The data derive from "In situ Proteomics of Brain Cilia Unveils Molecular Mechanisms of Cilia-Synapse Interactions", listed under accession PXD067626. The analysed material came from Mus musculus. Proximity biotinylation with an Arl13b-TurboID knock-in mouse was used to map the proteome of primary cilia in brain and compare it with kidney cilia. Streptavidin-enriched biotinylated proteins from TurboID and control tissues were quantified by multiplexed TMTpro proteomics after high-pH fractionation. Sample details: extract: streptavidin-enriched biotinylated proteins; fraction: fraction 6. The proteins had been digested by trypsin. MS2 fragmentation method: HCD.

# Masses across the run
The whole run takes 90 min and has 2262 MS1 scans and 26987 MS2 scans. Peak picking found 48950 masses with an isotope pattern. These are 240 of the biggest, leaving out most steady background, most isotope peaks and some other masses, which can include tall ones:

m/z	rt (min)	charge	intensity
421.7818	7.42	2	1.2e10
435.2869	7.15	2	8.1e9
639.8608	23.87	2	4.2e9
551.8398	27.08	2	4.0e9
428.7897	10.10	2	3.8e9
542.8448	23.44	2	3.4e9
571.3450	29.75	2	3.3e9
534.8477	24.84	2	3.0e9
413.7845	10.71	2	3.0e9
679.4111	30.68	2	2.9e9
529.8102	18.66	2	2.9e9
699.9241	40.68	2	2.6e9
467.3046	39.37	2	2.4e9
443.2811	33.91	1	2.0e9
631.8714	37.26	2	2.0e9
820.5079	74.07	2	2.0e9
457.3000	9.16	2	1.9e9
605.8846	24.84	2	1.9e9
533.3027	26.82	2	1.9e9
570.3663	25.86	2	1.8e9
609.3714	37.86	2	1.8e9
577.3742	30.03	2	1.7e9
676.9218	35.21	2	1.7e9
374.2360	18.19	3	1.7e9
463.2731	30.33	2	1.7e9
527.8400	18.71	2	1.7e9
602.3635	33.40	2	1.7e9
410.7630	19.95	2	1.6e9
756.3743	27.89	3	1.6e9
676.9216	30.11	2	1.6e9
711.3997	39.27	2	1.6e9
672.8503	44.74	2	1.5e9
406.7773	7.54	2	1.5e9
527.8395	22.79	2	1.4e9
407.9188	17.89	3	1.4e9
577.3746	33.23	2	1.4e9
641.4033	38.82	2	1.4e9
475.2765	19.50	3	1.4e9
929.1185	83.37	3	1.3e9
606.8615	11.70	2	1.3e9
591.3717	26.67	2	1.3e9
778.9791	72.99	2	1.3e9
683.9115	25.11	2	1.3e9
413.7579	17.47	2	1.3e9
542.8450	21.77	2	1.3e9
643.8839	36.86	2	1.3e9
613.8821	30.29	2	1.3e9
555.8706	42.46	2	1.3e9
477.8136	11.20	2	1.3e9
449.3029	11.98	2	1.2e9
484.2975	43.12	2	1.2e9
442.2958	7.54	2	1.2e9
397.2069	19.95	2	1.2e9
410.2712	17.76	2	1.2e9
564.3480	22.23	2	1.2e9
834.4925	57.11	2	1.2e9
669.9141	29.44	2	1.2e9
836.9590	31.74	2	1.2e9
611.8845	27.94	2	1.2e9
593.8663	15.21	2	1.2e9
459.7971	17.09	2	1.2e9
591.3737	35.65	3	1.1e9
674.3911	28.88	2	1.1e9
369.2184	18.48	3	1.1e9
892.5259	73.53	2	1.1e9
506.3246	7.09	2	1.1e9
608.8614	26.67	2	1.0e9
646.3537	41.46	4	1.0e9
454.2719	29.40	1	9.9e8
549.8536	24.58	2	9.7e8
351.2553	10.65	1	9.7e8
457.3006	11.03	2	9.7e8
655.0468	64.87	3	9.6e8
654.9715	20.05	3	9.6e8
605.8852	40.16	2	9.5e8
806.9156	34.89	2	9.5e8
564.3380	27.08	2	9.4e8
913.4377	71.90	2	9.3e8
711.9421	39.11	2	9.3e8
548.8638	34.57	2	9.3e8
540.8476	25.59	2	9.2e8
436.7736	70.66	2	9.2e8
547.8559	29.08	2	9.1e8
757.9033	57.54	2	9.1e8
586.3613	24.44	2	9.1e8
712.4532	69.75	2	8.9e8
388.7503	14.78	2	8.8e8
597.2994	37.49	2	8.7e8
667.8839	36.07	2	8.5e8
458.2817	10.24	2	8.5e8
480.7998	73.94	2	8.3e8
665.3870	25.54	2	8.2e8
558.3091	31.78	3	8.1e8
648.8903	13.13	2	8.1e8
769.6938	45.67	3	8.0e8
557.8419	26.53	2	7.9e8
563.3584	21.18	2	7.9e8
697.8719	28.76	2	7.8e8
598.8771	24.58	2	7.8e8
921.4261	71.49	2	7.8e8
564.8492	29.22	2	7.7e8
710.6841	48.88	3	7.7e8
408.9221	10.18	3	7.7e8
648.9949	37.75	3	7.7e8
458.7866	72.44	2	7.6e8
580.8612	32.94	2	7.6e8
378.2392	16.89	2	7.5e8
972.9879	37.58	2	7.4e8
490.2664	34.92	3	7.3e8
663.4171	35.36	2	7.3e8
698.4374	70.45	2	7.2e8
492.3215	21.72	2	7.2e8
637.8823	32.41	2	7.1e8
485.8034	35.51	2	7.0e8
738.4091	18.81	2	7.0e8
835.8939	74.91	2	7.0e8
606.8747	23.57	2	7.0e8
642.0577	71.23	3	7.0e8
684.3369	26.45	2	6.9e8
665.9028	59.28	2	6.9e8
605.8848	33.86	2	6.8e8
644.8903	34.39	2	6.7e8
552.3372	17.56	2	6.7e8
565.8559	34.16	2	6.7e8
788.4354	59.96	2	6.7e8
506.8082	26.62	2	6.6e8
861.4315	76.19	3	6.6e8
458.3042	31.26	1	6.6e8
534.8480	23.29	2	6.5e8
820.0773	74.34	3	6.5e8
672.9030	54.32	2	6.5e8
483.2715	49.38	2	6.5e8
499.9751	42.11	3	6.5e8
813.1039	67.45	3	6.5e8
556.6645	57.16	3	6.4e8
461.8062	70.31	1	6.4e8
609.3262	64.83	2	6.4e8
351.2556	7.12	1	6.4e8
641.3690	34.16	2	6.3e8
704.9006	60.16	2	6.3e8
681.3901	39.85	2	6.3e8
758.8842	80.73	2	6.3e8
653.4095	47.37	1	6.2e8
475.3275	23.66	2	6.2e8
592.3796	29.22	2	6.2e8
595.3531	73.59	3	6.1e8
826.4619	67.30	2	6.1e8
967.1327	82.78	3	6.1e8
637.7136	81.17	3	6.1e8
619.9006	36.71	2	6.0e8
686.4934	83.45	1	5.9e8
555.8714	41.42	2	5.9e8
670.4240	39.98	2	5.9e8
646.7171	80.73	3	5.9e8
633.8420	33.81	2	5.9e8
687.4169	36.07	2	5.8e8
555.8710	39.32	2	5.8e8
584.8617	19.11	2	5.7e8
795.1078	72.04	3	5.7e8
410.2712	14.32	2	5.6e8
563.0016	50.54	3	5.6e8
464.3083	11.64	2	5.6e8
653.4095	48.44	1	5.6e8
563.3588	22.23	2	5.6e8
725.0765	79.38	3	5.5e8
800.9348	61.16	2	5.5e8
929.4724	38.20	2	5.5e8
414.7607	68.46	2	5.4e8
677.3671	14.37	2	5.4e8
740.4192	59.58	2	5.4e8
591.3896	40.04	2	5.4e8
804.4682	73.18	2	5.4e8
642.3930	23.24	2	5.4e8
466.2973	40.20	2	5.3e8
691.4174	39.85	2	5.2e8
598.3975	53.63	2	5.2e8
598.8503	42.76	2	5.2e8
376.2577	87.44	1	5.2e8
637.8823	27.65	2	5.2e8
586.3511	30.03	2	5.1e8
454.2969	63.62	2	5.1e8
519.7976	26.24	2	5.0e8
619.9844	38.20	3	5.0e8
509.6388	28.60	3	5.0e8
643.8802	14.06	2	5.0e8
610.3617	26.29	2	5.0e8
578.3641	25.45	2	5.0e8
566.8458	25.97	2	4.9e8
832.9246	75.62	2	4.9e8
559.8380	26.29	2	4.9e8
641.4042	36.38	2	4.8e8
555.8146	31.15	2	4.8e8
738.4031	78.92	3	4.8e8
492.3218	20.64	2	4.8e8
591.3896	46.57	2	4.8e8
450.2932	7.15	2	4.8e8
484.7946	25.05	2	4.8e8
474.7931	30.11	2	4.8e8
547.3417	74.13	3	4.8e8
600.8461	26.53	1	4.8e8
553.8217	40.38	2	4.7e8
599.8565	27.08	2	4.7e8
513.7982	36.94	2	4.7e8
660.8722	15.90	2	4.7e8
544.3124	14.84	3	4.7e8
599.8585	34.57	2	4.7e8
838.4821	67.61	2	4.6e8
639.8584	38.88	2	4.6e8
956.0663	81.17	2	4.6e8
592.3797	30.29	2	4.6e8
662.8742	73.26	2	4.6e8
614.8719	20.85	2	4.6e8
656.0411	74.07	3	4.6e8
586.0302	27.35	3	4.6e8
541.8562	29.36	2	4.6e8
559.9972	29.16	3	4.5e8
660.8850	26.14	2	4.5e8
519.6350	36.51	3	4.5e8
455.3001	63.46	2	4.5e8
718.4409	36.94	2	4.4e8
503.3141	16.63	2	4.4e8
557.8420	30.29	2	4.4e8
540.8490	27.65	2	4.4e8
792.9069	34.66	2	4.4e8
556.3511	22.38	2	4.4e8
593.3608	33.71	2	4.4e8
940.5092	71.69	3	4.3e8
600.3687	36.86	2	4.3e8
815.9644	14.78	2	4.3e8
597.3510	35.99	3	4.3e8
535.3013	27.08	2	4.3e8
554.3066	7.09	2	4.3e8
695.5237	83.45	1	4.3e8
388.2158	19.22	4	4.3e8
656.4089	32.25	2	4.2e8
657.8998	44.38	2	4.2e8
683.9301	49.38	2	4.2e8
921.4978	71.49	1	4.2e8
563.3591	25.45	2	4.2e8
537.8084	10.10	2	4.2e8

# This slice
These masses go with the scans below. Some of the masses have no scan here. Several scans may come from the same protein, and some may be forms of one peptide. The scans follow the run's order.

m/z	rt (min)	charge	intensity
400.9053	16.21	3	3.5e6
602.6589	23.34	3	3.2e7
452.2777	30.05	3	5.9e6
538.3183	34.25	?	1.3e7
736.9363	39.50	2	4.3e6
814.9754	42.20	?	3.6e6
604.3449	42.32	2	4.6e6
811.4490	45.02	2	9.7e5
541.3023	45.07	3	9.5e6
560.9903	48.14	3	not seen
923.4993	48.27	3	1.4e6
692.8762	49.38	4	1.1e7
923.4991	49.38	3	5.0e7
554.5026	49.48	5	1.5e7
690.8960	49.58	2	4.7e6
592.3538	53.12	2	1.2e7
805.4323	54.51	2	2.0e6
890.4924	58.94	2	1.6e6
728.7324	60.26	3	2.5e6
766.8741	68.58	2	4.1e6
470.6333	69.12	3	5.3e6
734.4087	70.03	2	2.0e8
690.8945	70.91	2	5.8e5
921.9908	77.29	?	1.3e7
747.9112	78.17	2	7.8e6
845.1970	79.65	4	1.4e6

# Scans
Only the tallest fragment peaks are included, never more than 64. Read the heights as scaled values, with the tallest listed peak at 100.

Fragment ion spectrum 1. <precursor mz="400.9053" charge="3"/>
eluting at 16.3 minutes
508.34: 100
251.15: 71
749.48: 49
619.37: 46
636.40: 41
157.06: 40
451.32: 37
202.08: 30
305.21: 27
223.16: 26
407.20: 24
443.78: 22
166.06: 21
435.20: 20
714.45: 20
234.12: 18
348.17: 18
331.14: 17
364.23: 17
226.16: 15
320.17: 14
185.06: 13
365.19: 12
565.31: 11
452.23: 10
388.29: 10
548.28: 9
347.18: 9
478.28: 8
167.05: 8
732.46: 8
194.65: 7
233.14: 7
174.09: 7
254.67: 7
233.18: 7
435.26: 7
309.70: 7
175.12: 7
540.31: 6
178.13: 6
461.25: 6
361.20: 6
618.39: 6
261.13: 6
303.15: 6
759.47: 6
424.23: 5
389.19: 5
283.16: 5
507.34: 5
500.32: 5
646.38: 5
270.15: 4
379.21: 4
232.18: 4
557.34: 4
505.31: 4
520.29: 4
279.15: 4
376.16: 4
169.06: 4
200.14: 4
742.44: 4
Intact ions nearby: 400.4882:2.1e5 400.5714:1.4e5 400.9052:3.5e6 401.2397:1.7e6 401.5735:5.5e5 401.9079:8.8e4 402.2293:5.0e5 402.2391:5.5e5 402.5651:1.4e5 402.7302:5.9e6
Interpreted peaks: 174.09 [a2]; 185.06 [b2-NH3]; 202.08 [b2]; 223.16 [internal-IH-CO]; 226.16 [y1 2+]; 251.15 [internal-IH]; 254.67 [y2 2+]; 283.16 [b5 2+]; 305.21 [whole tag]; 364.23 [internal-IHL]; 365.19 [internal-NIH]; 379.21 [internal-HLQ]; 424.23 [a4]; 435.20 [b4-NH3]; 435.26 [y5-NH3 2+]; 443.78 [y5 2+]; 451.32 [y1]; 452.23 [b4]; 478.28 [internal-NIHL]; 500.32 [y6 2+]; 508.34 [y2]; 548.28 [b5-NH3]; 557.34 [y7 2+]; 565.31 [b5]; 618.39 [y3-H2O]; 619.37 [y3-NH3]; 636.40 [y3]; 732.46 [y4-NH3]; 749.48 [y4]
Ranking:
  SNIHLQGK[TMTpro] (0.99)

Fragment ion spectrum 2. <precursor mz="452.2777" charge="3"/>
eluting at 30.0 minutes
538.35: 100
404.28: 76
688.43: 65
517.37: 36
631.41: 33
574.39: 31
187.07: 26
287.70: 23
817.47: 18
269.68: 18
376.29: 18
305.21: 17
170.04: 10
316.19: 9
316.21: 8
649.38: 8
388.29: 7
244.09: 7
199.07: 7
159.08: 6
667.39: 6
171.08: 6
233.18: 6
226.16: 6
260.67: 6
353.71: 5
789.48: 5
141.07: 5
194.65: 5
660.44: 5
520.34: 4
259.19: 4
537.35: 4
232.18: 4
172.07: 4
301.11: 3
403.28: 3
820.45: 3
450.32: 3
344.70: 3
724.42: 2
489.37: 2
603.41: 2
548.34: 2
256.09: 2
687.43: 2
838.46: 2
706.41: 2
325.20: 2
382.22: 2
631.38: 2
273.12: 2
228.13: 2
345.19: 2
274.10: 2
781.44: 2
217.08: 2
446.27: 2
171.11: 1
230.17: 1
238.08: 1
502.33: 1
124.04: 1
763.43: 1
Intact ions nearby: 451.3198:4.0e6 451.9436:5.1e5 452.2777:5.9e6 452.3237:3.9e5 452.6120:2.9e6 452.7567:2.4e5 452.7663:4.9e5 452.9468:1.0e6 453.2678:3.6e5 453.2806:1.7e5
Interpreted peaks: 159.08 [internal-GE-CO]; 171.11 [internal-LG]; 172.07 [internal-GGG]; 187.07 [internal-GE]; 199.07 [internal-ES-H2O]; 217.08 [internal-ES]; 226.16 [y1 2+]; 228.13 [internal-LGG]; 244.09 [internal-GGE]; 256.09 [internal-GES-H2O]; 260.67 [y2-H2O 2+]; 269.68 [y2 2+]; 274.10 [internal-GES]; 301.11 [internal-GGGE]; 305.21 [whole tag]; 325.20 [y3-H2O 2+]; 353.71 [y4-H2O 2+]; 376.29 [a1]; 382.22 [y5-H2O 2+]; 404.28 [b1]; 446.27 [precursor-H2O 3+]; 489.37 [a2]; 517.37 [b2]; 520.34 [y2-H2O]; 538.35 [y2]; 574.39 [b3]; 603.41 [a4]; 631.41 [b4]; 649.38 [y3-H2O]; 660.44 [a5]; 667.39 [y3]; 688.43 [b5]; 706.41 [y4-H2O]; 724.42 [y4]; 763.43 [y5-H2O]; 781.44 [y5]; 789.48 [a6]; 817.47 [b6]; 820.45 [y6-H2O]; 838.46 [y6]
Ranking:
  [TMTpro]-VLGGGESK[TMTpro] (0.99)

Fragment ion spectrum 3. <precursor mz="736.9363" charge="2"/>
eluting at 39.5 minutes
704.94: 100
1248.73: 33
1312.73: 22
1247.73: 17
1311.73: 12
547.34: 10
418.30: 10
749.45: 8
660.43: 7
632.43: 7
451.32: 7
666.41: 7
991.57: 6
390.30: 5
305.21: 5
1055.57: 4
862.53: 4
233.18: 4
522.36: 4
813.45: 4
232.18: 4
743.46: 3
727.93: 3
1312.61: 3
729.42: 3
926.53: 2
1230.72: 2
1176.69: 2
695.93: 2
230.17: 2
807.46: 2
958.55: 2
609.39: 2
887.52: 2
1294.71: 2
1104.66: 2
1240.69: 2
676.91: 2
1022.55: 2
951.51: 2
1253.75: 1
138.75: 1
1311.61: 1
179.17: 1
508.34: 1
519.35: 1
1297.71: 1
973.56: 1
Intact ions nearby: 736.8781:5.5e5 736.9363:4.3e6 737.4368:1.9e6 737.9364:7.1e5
Interpreted peaks: 305.21 [whole tag]; 390.30 [a1]; 418.30 [b1]; 451.32 [y1]; 519.35 [a2]; 522.36 [y2]; 547.34 [b2]; 609.39 [y3]; 632.43 [a3]; 660.43 [b3]; 666.41 [y4]; 704.94 [precursor-CH4SO 2+]; 727.93 [precursor-H2O 2+]; 743.46 [b4-CH4SO]; 749.45 [y5-CH4SO]; 807.46 [b4]; 813.45 [y5]; 862.53 [y6-CH4SO]; 887.52 [b6-CH4SO]; 926.53 [y6]; 951.51 [b6]; 958.55 [b7-CH4SO]; 991.57 [y7-CH4SO]; 1022.55 [b7]; 1055.57 [y7]
Ranking:
  [TMTpro]-IEIM[Oxidation]GSAK[TMTpro] (0.99)

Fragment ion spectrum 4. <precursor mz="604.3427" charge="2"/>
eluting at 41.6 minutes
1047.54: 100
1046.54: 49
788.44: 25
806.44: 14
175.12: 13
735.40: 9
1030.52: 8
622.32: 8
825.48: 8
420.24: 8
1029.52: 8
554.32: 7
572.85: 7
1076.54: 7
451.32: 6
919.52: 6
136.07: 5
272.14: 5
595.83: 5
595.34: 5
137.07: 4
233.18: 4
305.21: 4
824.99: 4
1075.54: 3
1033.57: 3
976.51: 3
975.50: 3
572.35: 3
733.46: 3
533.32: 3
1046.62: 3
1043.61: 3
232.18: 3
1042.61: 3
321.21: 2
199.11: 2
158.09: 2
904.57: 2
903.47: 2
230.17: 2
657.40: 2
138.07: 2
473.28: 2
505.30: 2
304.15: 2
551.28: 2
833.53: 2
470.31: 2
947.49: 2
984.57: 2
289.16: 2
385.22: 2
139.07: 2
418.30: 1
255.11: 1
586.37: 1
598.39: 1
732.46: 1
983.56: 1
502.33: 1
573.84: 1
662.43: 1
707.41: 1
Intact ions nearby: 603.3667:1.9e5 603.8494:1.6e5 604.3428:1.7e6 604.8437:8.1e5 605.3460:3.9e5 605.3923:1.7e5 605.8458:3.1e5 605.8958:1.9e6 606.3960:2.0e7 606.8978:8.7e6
Interpreted peaks: 158.09 [y1-NH3]; 175.12 [y1]; 272.14 [y2-NH3]; 289.16 [y2]; 305.21 [whole tag]; 385.22 [y3-NH3]; 420.24 [b1]; 473.28 [y4]; 551.28 [b2]; 586.37 [y5]; 595.34 [precursor-H2O 2+]; 595.83 [precursor-NH3 2+]; 622.32 [b3]; 657.40 [y6]; 707.41 [a4]; 735.40 [b4]; 788.44 [y7]; 806.44 [b5]; 919.52 [b6]; 1033.57 [b7]
Ranking:
  [TMTpro]-DMALALNR (0.99)

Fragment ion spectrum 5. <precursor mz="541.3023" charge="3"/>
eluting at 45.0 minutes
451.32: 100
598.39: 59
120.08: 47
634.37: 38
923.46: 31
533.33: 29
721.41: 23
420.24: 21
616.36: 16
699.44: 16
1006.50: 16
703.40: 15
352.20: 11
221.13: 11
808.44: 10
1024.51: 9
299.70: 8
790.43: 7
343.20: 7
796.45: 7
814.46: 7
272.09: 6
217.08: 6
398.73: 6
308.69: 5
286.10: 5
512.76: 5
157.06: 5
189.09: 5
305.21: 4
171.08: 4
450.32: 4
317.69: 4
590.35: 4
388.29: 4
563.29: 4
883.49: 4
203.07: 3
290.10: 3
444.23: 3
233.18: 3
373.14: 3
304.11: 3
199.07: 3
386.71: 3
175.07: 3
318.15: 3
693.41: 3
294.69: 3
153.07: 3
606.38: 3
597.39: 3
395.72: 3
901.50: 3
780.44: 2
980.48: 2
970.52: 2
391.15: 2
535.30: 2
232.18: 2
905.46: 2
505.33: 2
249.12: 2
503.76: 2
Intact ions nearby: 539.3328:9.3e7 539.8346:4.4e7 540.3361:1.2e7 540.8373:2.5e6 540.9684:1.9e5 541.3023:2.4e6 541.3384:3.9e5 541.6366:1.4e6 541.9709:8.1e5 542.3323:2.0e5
Interpreted peaks: 120.08 [imm. F]; 157.06 [internal-SS-H2O]; 171.08 [internal-TS-H2O]; 175.07 [internal-SS]; 189.09 [internal-TS]; 199.07 [internal-DT-H2O]; 203.07 [internal-SD]; 217.08 [internal-DT]; 221.13 [internal-TF-CO]; 249.12 [internal-TF]; 272.09 [internal-SSD-H2O]; 286.10 [internal-SDT-H2O]; 290.10 [internal-SSD]; 299.70 [y2 2+]; 304.11 [internal-SDT]; 305.21 [whole tag]; 391.15 [internal-TSSD]; 398.73 [y4-H2O 2+]; 420.24 [b1]; 451.32 [y1]; 505.33 [a2]; 533.33 [b2]; 535.30 [precursor-H2O 3+]; 598.39 [y2]; 606.38 [a3]; 616.36 [b3-H2O]; 634.37 [b3]; 693.41 [a4]; 699.44 [y3]; 703.40 [b4-H2O]; 721.41 [b4]; 780.44 [a5]; 790.43 [b5-H2O]; 796.45 [y4-H2O]; 808.44 [b5]; 814.46 [y4]; 883.49 [y5-H2O]; 901.50 [y5]; 905.46 [b6-H2O]; 923.46 [b6]; 970.52 [y6-H2O]; 1006.50 [b7-H2O]; 1024.51 [b7]
Ranking:
  [TMTpro]-DLTSSDTFK[TMTpro] (0.99)

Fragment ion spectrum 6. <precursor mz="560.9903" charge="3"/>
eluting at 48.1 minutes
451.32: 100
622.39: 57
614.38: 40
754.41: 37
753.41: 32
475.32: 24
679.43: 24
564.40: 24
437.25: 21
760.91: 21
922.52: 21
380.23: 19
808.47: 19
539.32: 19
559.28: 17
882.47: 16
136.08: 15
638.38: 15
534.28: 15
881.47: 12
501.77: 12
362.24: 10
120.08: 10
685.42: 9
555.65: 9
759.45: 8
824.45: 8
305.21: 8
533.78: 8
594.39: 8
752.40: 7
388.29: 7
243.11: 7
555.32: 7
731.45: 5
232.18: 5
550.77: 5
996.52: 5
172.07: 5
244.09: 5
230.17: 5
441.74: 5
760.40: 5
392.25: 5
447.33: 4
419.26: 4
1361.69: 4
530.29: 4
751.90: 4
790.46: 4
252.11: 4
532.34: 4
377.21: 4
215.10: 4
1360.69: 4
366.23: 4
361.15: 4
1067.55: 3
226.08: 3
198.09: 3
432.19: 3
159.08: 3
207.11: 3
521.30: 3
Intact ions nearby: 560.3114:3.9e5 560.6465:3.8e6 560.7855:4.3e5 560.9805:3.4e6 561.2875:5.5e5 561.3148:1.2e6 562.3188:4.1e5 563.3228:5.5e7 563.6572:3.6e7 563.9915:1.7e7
Interpreted peaks: 120.08 [imm. F]; 226.08 [internal-NE-H2O]; 244.09 [internal-NE]; 252.11 [internal-HN]; 305.21 [whole tag]; 362.24 [b1]; 380.23 [b4 2+]; 437.25 [b5 2+]; 447.33 [a2]; 451.32 [y1]; 475.32 [b2]; 501.77 [b6 2+]; 530.29 [y6 2+]; 550.77 [b7-NH3 2+]; 555.32 [precursor-NH3 3+]; 555.65 [precursor-NH3 3+ isotope]; 559.28 [b7 2+]; 564.40 [y2]; 594.39 [a3]; 622.39 [b3]; 679.43 [y3]; 731.45 [a4]; 759.45 [b4]; 790.46 [y4-H2O]; 808.47 [y4]; 922.52 [y5]
Ranking:
  [TMTpro]-GIFHNEDLK[TMTpro] (0.99)

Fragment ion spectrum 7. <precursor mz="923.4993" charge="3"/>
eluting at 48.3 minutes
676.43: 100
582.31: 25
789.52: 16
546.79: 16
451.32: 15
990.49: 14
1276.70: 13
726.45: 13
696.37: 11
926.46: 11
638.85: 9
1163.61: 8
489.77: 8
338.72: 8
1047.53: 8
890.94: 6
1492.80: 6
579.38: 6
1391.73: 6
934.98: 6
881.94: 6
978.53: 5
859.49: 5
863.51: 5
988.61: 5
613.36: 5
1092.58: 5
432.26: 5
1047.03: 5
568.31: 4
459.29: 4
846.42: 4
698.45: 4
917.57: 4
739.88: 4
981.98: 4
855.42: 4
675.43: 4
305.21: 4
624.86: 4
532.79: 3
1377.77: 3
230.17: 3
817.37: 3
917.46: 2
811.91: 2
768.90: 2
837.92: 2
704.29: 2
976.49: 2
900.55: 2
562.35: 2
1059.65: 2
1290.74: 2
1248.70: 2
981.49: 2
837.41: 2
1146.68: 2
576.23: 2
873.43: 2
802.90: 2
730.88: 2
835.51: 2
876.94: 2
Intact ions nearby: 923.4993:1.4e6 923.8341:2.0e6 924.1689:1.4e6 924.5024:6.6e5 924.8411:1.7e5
Interpreted peaks: 305.21 [whole tag]; 338.72 [y3 2+]; 432.26 [b6 2+]; 451.32 [y1]; 459.29 [b2]; 489.77 [b7 2+]; 546.79 [b8 2+]; 562.35 [y2-NH3]; 579.38 [y2]; 582.31 [b9 2+]; 613.36 [b4]; 638.85 [b10 2+]; 676.43 [y3]; 696.37 [b11 2+]; 698.45 [a5]; 726.45 [b5]; 730.88 [b12-H2O 2+]; 739.88 [b12 2+]; 789.52 [y4]; 802.90 [b14-H2O 2+]; 811.91 [b14 2+]; 835.51 [a6]; 846.42 [b15-H2O 2+]; 855.42 [b15 2+]; 863.51 [b6]; 881.94 [b16-H2O 2+]; 890.94 [b16 2+]; 900.55 [y5-NH3]; 917.46 [b17-H2O 2+]; 917.57 [y5]; 926.46 [b17 2+]; 978.53 [b7]; 981.49 [b18-H2O 2+]; 981.98 [b18-NH3 2+]; 988.61 [y6]; 990.49 [b18 2+]; 1047.03 [b19 2+]; 1047.53 [b19 2+ isotope]; 1059.65 [y7]; 1092.58 [b8]; 1146.68 [y8]; 1163.61 [b9]; 1248.70 [a10]; 1276.70 [b10]; 1290.74 [y10]; 1377.77 [y11]; 1391.73 [b11]; 1492.80 [y12]
Ranking:
  [TMTpro]-PGPGLHDNAIDSGSSAAQLPQK[TMTpro] (0.99)

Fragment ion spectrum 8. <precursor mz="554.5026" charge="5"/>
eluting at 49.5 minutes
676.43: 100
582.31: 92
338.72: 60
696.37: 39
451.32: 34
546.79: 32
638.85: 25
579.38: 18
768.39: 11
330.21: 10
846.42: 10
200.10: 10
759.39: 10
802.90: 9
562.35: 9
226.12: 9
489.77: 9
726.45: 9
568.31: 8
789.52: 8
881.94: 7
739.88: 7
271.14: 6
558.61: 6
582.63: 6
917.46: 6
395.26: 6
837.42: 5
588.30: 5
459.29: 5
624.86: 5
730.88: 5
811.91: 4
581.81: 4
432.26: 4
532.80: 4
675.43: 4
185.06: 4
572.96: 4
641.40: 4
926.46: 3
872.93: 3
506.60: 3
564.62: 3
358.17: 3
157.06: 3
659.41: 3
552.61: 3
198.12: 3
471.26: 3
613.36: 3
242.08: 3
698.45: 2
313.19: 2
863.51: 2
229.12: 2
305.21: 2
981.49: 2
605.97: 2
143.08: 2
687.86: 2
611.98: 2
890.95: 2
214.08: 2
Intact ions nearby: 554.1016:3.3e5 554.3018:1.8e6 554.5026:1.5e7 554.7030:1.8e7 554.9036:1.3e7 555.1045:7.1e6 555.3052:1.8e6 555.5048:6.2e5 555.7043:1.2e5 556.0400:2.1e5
The same neutral mass as scan 7, in a different charge state. Shared peaks include that scan's b14 2+, b16 2+, b17 2+, y1, y2, y3, y3 2+ and y4.
Interpreted peaks: 143.08 [internal-AA]; 198.12 [internal-PQ-CO]; 200.10 [internal-AQ]; 226.12 [internal-PQ]; 229.12 [internal-ID]; 271.14 [internal-AAQ]; 305.21 [whole tag]; 313.19 [internal-AQL]; 330.21 [y3-NH3 2+]; 338.72 [y3 2+]; 358.17 [internal-SAAQ]; 395.26 [y4 2+]; 432.26 [b6 2+]; 451.32 [y1]; 459.29 [b2]; 489.77 [b7 2+]; 546.79 [b8 2+]; 562.35 [y2-NH3]; 579.38 [y2]; 582.31 [b9 2+]; 613.36 [b4]; 638.85 [b10 2+]; 659.41 [y3-NH3]; 676.43 [y3]; 687.86 [b11-NH3 2+]; 696.37 [b11 2+]; 698.45 [a5]; 726.45 [b5]; 730.88 [b12-H2O 2+]; 739.88 [b12 2+]; 759.39 [b13-H2O 2+]; 768.39 [b13 2+]; 789.52 [y4]; 802.90 [b14-H2O 2+]; 811.91 [b14 2+]; 846.42 [b15-H2O 2+]; 863.51 [b6]; 881.94 [b16-H2O 2+]; 890.95 [b16 2+]; 917.46 [b17-H2O 2+]; 926.46 [b17 2+]; 981.49 [b18-H2O 2+]
Ranking:
  [TMTpro]-PGPGLHDNAIDSGSSAAQLPQK[TMTpro] (0.99)

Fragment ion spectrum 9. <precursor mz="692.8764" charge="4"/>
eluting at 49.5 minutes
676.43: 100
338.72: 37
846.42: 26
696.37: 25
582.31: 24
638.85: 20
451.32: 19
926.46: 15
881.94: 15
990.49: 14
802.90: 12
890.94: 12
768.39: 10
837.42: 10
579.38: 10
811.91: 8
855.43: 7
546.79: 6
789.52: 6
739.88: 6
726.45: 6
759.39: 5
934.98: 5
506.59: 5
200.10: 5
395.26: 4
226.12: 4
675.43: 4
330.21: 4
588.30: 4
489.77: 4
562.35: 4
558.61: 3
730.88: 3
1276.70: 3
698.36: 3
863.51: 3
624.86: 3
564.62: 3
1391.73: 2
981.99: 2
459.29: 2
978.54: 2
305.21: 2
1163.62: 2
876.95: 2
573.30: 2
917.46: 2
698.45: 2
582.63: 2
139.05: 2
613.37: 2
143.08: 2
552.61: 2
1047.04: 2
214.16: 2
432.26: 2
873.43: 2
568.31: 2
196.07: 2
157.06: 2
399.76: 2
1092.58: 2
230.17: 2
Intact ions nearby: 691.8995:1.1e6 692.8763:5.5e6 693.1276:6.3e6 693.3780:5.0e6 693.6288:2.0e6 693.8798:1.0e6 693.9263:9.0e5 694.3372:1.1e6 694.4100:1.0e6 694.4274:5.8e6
The same neutral mass as scan 8, at another charge and at about the same time. The peaks in common include that scan's b16 2+, b17 2+, y1, y2, y3, y3 2+, y4 and y4 2+.
Interpreted peaks: 143.08 [internal-AA]; 200.10 [internal-AQ]; 226.12 [internal-PQ]; 305.21 [whole tag]; 330.21 [y3-NH3 2+]; 338.72 [y3 2+]; 395.26 [y4 2+]; 432.26 [b6 2+]; 451.32 [y1]; 459.29 [b2]; 489.77 [b7 2+]; 546.79 [b8 2+]; 562.35 [y2-NH3]; 579.38 [y2]; 582.31 [b9 2+]; 613.37 [b4]; 638.85 [b10 2+]; 676.43 [y3]; 696.37 [b11 2+]; 698.45 [a5]; 726.45 [b5]; 730.88 [b12-H2O 2+]; 739.88 [b12 2+]; 759.39 [b13-H2O 2+]; 768.39 [b13 2+]; 789.52 [y4]; 802.90 [b14-H2O 2+]; 811.91 [b14 2+]; 846.42 [b15-H2O 2+]; 855.43 [b15 2+]; 863.51 [b6]; 881.94 [b16-H2O 2+]; 890.94 [b16 2+]; 917.46 [b17-H2O 2+]; 926.46 [b17 2+]; 978.54 [b7]; 981.99 [b18-NH3 2+]; 990.49 [b18 2+]; 1047.04 [b19 2+]; 1092.58 [b8]; 1163.62 [b9]; 1276.70 [b10]; 1391.73 [b11]
Ranking:
  [TMTpro]-PGPGLHDNAIDSGSSAAQLPQK[TMTpro] (0.99)

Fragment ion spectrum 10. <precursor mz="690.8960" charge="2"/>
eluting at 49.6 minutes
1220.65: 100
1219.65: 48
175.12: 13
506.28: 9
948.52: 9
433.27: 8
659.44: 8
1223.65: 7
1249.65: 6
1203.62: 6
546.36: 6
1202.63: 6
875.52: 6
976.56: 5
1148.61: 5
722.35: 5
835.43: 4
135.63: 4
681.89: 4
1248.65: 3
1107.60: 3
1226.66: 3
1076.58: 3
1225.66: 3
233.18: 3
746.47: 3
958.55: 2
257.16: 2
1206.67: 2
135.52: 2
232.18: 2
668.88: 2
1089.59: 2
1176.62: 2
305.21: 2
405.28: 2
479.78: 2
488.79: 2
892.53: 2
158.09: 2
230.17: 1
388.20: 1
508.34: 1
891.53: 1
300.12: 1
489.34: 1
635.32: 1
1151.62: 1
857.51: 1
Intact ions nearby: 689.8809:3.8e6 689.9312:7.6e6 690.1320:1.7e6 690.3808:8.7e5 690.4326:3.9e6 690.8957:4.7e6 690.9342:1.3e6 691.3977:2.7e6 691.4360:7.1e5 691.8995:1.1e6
Interpreted peaks: 158.09 [y1-NH3]; 175.12 [y1]; 257.16 [y2-NH3]; 305.21 [whole tag]; 388.20 [y3-NH3]; 405.28 [a1]; 433.27 [b1]; 506.28 [y4]; 546.36 [b2]; 635.32 [y5]; 659.44 [b3]; 681.89 [precursor-H2O 2+]; 722.35 [y6]; 746.47 [b4]; 835.43 [y7]; 857.51 [b5-H2O]; 875.52 [b5]; 948.52 [y8]; 958.55 [b6-H2O]; 976.56 [b6]; 1089.59 [b7-H2O]; 1107.60 [b7]; 1206.67 [b8]
Ranking:
  [TMTpro]-QLISETMVR (0.99)

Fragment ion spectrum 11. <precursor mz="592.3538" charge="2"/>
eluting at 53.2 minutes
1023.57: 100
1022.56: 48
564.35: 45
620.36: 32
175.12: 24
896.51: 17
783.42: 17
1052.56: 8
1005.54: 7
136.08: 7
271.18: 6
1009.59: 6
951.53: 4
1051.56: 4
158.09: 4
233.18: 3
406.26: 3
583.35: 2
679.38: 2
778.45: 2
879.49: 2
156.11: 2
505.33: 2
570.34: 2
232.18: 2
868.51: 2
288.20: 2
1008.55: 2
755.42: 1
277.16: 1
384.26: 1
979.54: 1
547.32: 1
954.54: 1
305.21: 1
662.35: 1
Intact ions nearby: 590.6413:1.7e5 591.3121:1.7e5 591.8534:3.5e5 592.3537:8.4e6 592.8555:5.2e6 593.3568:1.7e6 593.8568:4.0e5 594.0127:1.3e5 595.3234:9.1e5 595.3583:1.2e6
Interpreted peaks: 136.08 [imm. Y]; 158.09 [y1-NH3]; 175.12 [y1]; 271.18 [y2-NH3]; 277.16 [internal-YL]; 288.20 [y2]; 305.21 [whole tag]; 384.26 [y3-NH3]; 406.26 [b1]; 505.33 [b2]; 547.32 [y4-NH3]; 564.35 [y4]; 583.35 [precursor-H2O 2+]; 620.36 [b3]; 662.35 [y5-NH3]; 679.38 [y5]; 755.42 [a4]; 778.45 [y6]; 783.42 [b4]; 868.51 [a5]; 896.51 [b5]; 1009.59 [b6]
Ranking:
  [TMTpro]-TVDYLLR (0.99)

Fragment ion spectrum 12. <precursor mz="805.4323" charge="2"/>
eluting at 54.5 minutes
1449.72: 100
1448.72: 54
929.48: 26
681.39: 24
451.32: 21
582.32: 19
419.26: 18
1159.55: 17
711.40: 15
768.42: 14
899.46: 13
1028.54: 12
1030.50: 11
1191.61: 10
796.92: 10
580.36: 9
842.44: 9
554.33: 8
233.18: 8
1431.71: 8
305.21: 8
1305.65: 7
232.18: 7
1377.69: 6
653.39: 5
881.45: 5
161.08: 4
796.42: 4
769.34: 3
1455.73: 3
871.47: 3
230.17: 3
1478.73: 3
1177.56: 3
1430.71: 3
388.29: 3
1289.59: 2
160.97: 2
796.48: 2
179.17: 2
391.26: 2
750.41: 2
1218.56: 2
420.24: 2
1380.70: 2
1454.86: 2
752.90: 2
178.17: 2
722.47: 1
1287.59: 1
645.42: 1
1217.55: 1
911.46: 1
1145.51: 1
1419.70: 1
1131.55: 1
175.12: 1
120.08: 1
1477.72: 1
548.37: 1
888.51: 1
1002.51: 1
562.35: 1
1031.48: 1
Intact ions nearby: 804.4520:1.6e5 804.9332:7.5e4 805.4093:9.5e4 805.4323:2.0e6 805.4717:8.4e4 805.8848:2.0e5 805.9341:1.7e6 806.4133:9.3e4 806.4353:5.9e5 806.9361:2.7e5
Interpreted peaks: 305.21 [whole tag]; 391.26 [a1]; 419.26 [b1]; 451.32 [y1]; 554.33 [a2]; 562.35 [y2-H2O]; 580.36 [y2]; 582.32 [b2]; 653.39 [a3]; 681.39 [b3]; 711.40 [y3]; 750.41 [b4-H2O]; 768.42 [b4]; 796.42 [precursor-H2O 2+]; 796.92 [precursor-NH3 2+]; 842.44 [y4]; 871.47 [a5]; 881.45 [b5-H2O]; 899.46 [b5]; 911.46 [y5-H2O]; 929.48 [y5]; 1002.51 [a6]; 1028.54 [y6]; 1030.50 [b6]; 1131.55 [a7]; 1159.55 [b7]; 1191.61 [y7]
Ranking:
  [TMTpro]-NYVSMMEK[TMTpro] (0.99)

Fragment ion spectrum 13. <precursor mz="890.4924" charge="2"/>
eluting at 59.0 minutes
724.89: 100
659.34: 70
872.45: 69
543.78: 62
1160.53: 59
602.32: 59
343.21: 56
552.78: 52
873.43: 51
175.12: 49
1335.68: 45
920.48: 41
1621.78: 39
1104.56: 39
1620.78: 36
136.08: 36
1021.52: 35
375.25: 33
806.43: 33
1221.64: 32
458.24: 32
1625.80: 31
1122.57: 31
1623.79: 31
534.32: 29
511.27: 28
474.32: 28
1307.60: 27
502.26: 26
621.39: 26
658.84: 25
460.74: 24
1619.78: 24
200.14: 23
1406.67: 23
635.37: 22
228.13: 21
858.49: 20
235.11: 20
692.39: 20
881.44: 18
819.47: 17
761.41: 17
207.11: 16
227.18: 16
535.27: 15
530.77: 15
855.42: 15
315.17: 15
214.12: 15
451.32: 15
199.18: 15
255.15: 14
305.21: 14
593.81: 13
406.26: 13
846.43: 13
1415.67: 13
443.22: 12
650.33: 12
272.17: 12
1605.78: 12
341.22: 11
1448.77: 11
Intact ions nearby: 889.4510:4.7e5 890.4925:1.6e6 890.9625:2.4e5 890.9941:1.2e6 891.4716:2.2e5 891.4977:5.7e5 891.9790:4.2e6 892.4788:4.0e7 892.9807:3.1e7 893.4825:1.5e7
Interpreted peaks: 305.21 [whole tag]; 406.26 [b1]; 534.32 [b2]; 635.37 [b3]; 692.39 [b4]; 806.43 [b5]; 920.48 [b6]; 1021.52 [b7]; 1104.56 [b8-H2O]; 1122.57 [b8]; 1221.64 [b9]; 1335.68 [b10]; 1448.77 [b11]
Ranking:
  [TMTpro]-TQTGNNTTVNIIIS (0.99)

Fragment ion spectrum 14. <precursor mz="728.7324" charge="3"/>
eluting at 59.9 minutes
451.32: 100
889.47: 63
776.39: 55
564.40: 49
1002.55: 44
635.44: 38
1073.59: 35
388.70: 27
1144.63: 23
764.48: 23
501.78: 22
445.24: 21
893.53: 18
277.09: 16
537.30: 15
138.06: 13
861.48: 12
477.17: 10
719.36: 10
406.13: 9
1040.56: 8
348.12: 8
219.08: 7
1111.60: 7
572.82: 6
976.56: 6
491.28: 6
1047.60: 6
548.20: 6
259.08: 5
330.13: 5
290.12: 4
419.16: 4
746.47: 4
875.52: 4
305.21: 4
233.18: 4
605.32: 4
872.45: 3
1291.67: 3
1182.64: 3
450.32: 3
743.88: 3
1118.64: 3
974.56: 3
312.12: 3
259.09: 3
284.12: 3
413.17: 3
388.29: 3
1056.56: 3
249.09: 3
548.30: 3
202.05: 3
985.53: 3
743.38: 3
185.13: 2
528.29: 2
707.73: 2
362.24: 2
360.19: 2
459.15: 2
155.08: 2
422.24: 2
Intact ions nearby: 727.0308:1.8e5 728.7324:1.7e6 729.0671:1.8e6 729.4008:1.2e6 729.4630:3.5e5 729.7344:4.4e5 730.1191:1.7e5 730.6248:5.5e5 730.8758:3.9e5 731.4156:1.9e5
Interpreted peaks: 185.13 [internal-LA]; 219.08 [internal-AM[Oxidation]]; 249.09 [internal-M[Oxidation]E-CO]; 259.08 [internal-M[Oxidation]E-H2O]; 259.09 [internal-EE]; 277.09 [internal-M[Oxidation]E]; 290.12 [internal-AAM[Oxidation]]; 305.21 [whole tag]; 312.12 [internal-EEA-H2O]; 330.13 [internal-EEA]; 348.12 [internal-AM[Oxidation]E]; 362.24 [b1]; 406.13 [internal-M[Oxidation]EE]; 419.16 [internal-AAM[Oxidation]E]; 451.32 [y1]; 477.17 [internal-AM[Oxidation]EE]; 491.28 [b2]; 548.30 [b3]; 564.40 [y2]; 605.32 [b4]; 635.44 [y3]; 719.36 [b5]; 746.47 [y4-H2O]; 764.48 [y4]; 776.39 [b6]; 861.48 [a7]; 872.45 [b7-NH3]; 875.52 [y5-H2O]; 889.47 [b7]; 893.53 [y5]; 974.56 [a8]; 976.56 [y6-CH4SO]; 985.53 [b8-NH3]; 1002.55 [b8]; 1040.56 [y6]; 1047.60 [y7-CH4SO]; 1056.56 [b9-NH3]; 1073.59 [b9]; 1111.60 [y7]; 1118.64 [y8-CH4SO]; 1144.63 [b10]; 1182.64 [y8]; 1291.67 [b11]
Ranking:
  [TMTpro]-GEGGNGLLAAM[Oxidation]EEAIK[TMTpro] (0.99)

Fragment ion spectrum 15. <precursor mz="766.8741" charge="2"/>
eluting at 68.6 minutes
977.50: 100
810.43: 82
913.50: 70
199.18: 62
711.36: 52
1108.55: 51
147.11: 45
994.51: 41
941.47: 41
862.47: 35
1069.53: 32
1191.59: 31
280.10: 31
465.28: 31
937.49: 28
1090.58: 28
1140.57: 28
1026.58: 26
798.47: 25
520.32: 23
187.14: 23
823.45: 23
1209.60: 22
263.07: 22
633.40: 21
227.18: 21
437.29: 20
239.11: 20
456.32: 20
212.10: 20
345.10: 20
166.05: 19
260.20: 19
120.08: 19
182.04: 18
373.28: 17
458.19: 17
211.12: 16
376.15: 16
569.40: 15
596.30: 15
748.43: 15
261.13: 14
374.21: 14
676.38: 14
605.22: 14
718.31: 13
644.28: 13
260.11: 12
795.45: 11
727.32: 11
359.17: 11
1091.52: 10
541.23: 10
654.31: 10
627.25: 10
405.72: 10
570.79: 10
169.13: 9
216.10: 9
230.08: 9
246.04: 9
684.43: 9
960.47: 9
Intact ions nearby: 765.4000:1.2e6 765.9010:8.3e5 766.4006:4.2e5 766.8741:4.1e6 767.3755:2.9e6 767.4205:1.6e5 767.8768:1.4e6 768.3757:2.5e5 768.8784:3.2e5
Interpreted peaks: 166.05 [y1]; 216.10 [y2-CH4SO]; 263.07 [y2-NH3]; 280.10 [y2]; 359.17 [internal-VMQ]; 376.15 [y3-NH3]; 711.36 [b3]; 810.43 [b4]; 941.47 [b5]; 1069.53 [b6]; 1140.57 [b7]
Ranking:
  [TMTpro]-YNEVMQALNM[Oxidation] (0.99)

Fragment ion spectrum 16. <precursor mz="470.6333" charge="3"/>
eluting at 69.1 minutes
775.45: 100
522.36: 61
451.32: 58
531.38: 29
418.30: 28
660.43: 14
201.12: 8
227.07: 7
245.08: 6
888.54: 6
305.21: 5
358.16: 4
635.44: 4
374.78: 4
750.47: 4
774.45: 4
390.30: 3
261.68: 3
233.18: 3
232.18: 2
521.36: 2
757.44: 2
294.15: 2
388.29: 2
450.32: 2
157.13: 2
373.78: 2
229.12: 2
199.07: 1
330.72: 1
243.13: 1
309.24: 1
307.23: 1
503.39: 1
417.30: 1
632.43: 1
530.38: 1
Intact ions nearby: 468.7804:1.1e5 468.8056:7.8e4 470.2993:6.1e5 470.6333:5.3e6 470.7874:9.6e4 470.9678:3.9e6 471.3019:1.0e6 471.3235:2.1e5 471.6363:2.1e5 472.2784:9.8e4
Interpreted peaks: 201.12 [internal-DL-CO]; 227.07 [internal-ED-H2O]; 229.12 [internal-DL]; 243.13 [internal-IE]; 245.08 [internal-ED]; 261.68 [y2 2+]; 305.21 [whole tag]; 358.16 [internal-IED]; 390.30 [a1]; 418.30 [b1]; 451.32 [y1]; 503.39 [a2]; 522.36 [y2]; 531.38 [b2]; 632.43 [a3]; 635.44 [y3]; 660.43 [b3]; 750.47 [y4]; 757.44 [b4-H2O]; 775.45 [b4]; 888.54 [b5]
Ranking:
  [TMTpro]-LIEDLAK[TMTpro] (0.99)

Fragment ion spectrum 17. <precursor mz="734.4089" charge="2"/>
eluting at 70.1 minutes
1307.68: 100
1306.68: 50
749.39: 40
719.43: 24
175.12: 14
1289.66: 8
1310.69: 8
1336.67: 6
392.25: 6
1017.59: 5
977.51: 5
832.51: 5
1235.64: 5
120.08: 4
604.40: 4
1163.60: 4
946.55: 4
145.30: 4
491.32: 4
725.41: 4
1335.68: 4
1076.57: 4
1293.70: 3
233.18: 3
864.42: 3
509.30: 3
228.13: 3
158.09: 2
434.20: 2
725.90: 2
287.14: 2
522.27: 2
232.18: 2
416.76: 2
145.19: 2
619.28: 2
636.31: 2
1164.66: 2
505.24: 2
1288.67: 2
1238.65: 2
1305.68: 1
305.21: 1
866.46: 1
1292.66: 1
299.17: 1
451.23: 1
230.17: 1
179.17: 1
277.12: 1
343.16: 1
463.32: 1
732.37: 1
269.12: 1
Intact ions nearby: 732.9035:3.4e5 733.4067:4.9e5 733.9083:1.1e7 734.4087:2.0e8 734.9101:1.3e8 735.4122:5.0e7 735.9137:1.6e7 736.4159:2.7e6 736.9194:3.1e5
Interpreted peaks: 120.08 [imm. F]; 158.09 [y1-NH3]; 175.12 [y1]; 228.13 [internal-LN]; 277.12 [internal-FE]; 287.14 [y2-NH3]; 299.17 [internal-LNA]; 305.21 [whole tag]; 343.16 [internal-DLN]; 392.25 [b1]; 434.20 [y3-NH3]; 451.23 [y3]; 463.32 [a2]; 491.32 [b2]; 505.24 [y4-NH3]; 522.27 [y4]; 604.40 [b3]; 619.28 [y5-NH3]; 636.31 [y5]; 719.43 [b4]; 725.41 [precursor-H2O 2+]; 725.90 [precursor-NH3 2+]; 732.37 [y6-NH3]; 749.39 [y6]; 832.51 [b5]; 864.42 [y7]; 946.55 [b6]; 977.51 [y8]; 1017.59 [b7]; 1076.57 [y9]; 1164.66 [b8]; 1293.70 [b9]
Ranking:
  [TMTpro]-SVLDLNAFER (0.99)

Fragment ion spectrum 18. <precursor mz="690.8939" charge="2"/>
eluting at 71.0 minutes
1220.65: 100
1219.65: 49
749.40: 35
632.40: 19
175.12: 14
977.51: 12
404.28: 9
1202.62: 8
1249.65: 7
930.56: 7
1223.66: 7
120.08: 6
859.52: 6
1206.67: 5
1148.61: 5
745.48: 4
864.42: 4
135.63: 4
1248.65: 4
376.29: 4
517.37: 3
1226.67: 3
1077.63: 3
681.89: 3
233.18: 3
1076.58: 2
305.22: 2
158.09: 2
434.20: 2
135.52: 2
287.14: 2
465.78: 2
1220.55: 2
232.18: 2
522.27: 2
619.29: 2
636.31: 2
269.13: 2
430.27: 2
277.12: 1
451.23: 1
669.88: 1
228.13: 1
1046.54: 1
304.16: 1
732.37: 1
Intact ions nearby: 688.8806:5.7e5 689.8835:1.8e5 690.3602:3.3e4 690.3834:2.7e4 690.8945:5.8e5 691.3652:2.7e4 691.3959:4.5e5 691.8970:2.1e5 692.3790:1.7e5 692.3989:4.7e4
Compared with scan 17, this peptide measures about 87.03 Da lighter. The peaks in common include scan 17's y1, y3, y4, y5, y6, y7 and y8. Moved by the same mass: that scan's b2 to 404.28 (b1 here), b3 to 517.37 (b2 here), b4 to 632.40 (b3 here), b5 to 745.48 (b4 here), b6 to 859.52 (b5 here).
Interpreted peaks: 120.08 [imm. F]; 158.09 [y1-NH3]; 175.12 [y1]; 228.13 [internal-LN]; 277.12 [internal-FE]; 287.14 [y2-NH3]; 304.16 [y2]; 305.22 [whole tag]; 376.29 [a1]; 404.28 [b1]; 434.20 [y3-NH3]; 451.23 [y3]; 517.37 [b2]; 522.27 [y4]; 619.29 [y5-NH3]; 632.40 [b3]; 636.31 [y5]; 681.89 [precursor-H2O 2+]; 732.37 [y6-NH3]; 745.48 [b4]; 749.40 [y6]; 859.52 [b5]; 864.42 [y7]; 930.56 [b6]; 977.51 [y8]; 1077.63 [b7]; 1206.67 [b8]
Ranking:
  [TMTpro]-VLDLNAFER (0.99)

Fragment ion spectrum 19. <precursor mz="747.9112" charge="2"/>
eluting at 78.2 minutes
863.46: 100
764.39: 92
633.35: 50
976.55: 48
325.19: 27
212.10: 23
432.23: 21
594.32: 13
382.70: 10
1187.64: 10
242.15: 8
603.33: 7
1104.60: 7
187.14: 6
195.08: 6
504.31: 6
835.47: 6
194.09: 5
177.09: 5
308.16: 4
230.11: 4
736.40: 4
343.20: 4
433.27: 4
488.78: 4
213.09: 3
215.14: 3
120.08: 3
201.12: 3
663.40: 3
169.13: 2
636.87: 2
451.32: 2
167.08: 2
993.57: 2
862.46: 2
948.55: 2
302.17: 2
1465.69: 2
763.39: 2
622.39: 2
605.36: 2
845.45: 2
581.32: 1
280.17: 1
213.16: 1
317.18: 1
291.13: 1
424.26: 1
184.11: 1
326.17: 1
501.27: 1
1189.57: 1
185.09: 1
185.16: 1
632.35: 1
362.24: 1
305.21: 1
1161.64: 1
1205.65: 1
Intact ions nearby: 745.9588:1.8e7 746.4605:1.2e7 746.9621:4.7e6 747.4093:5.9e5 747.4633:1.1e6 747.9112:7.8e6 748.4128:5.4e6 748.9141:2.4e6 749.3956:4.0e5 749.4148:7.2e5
Interpreted peaks: 177.09 [y2]; 185.16 [internal-VL-CO]; 187.14 [internal-TI-CO]; 201.12 [internal-IS]; 212.10 [internal-QT-H2O]; 213.16 [internal-VL]; 215.14 [internal-TI]; 230.11 [internal-QT]; 242.15 [internal-LQ]; 302.17 [internal-TIS]; 305.21 [whole tag]; 325.19 [internal-LQT-H2O]; 343.20 [internal-LQT]; 362.24 [b1]; 433.27 [b2]; 501.27 [y5-H2O]; 504.31 [b3]; 605.36 [a4]; 633.35 [b4]; 736.40 [a5]; 764.39 [b5]; 835.47 [a6]; 845.45 [b6-H2O]; 863.46 [b6]; 948.55 [a7]; 976.55 [b7]; 1104.60 [b8]; 1187.64 [b9-H2O]; 1205.65 [b9]
Ranking:
  [TMTpro]-GAAEMVLQTISA (0.99)

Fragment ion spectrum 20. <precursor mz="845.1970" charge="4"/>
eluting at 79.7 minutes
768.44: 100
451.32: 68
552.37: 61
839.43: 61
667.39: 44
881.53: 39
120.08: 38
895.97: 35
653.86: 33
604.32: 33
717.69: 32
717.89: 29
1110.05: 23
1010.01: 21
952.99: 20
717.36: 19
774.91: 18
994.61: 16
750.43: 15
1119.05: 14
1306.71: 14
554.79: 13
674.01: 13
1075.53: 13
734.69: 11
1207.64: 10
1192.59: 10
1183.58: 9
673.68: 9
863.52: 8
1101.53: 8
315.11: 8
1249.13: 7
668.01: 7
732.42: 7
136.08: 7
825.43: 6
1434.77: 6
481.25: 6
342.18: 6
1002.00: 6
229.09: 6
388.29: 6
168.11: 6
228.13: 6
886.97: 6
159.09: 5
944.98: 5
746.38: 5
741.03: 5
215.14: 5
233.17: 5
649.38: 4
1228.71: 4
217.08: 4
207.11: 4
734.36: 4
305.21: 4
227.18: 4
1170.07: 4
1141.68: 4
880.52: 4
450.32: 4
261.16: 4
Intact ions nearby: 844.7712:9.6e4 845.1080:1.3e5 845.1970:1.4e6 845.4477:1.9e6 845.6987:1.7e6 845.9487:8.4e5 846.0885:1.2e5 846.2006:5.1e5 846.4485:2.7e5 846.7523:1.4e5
Interpreted peaks: 120.08 [imm. F]; 215.14 [internal-IT]; 217.08 [internal-TD]; 227.18 [internal-LI]; 228.13 [internal-VQ]; 229.09 [internal-NN]; 233.17 [internal-FL-CO]; 261.16 [internal-FL]; 305.21 [whole tag]; 342.18 [internal-VQN]; 451.32 [y1]; 481.25 [b5 2+]; 552.37 [y2]; 554.79 [b6 2+]; 604.32 [b7 2+]; 649.38 [y3-H2O]; 653.86 [b8 2+]; 667.39 [y3]; 717.89 [b9 2+]; 750.43 [y4-H2O]; 768.44 [y4]; 774.91 [b10 2+]; 839.43 [b11 2+]; 863.52 [y5-H2O]; 881.53 [y5]; 886.97 [b12-H2O 2+]; 895.97 [b12 2+]; 952.99 [b13 2+]; 994.61 [y6]; 1010.01 [b14 2+]; 1075.53 [b15 2+]; 1110.05 [b16-H2O 2+]; 1119.05 [b16 2+]; 1141.68 [y7]; 1183.58 [b17-H2O 2+]; 1192.59 [b17 2+]; 1207.64 [b7]; 1228.71 [y8]; 1249.13 [b18 2+]; 1306.71 [b8]; 1434.77 [b9]
Ranking:
  [TMTpro]-REEQNFVVQNEINNMSFLITDTK[TMTpro] (0.99)

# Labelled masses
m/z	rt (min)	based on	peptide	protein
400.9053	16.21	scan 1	SNIHLQGK[TMTpro]	Ryr2
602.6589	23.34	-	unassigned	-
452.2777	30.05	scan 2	[TMTpro]-VLGGGESK[TMTpro]	Ryr2 (or a close relative)
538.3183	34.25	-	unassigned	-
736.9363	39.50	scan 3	[TMTpro]-IEIM[Oxidation]GSAK[TMTpro]	Ryr2
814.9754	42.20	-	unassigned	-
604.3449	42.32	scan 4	[TMTpro]-DMALALNR	Ryr2
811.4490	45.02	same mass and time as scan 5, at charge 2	[TMTpro]-DLTSSDTFK[TMTpro]	Ryr2 (or a close relative)
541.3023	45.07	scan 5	[TMTpro]-DLTSSDTFK[TMTpro]	Ryr2 (or a close relative)
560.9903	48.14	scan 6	[TMTpro]-GIFHNEDLK[TMTpro]	Ryr2
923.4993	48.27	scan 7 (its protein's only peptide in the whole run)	[TMTpro]-PGPGLHDNAIDSGSSAAQLPQK[TMTpro]	Sdc3 (rests on one peptide)
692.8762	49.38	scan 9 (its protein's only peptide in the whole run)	[TMTpro]-PGPGLHDNAIDSGSSAAQLPQK[TMTpro]	Sdc3 (rests on one peptide)
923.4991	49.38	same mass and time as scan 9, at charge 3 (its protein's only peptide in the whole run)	[TMTpro]-PGPGLHDNAIDSGSSAAQLPQK[TMTpro]	Sdc3 (rests on one peptide)
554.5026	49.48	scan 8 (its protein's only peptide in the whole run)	[TMTpro]-PGPGLHDNAIDSGSSAAQLPQK[TMTpro]	Sdc3 (rests on one peptide)
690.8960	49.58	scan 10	[TMTpro]-QLISETMVR	Ryr2
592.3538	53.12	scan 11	[TMTpro]-TVDYLLR	Ryr2 (or a close relative)
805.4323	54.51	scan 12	[TMTpro]-NYVSMMEK[TMTpro]	Ryr2
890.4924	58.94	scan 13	[TMTpro]-TQTGNNTTVNIIIS	Ryr2
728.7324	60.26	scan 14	[TMTpro]-GEGGNGLLAAM[Oxidation]EEAIK[TMTpro]	Ryr2
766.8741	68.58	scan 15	[TMTpro]-YNEVMQALNM[Oxidation]	Ryr2
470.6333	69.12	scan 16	[TMTpro]-LIEDLAK[TMTpro]	Ryr2 (or a close relative)
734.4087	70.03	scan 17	[TMTpro]-SVLDLNAFER	Ryr2 (or a close relative)
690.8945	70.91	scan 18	[TMTpro]-VLDLNAFER	Ryr2 (or a close relative)
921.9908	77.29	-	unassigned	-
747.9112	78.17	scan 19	[TMTpro]-GAAEMVLQTISA	Ryr2
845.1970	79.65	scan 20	[TMTpro]-REEQNFVVQNEINNMSFLITDTK[TMTpro]	Ryr2

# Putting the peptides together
- Scans 1, 2, 3, 4, 5, 6, 10, 11, 12, 13, 14, 15, 16, 17, 18, 19 and 20: 17 peptides of Ryanodine receptor 2 (Ryr2, E9Q401). These scans cover residues 1833-1841, 1943-1952, 2059-2067, 2177-2184, 2336-2351, 2510-2517, 2683-2690, 3413-3435, 3510-3517, 3639-3645, 3734-3745, 3800-3809, 3859-3879, 4024-4032 and 4135-4142 of its 4966 residues. 6 of the peptides could also come from a close relative.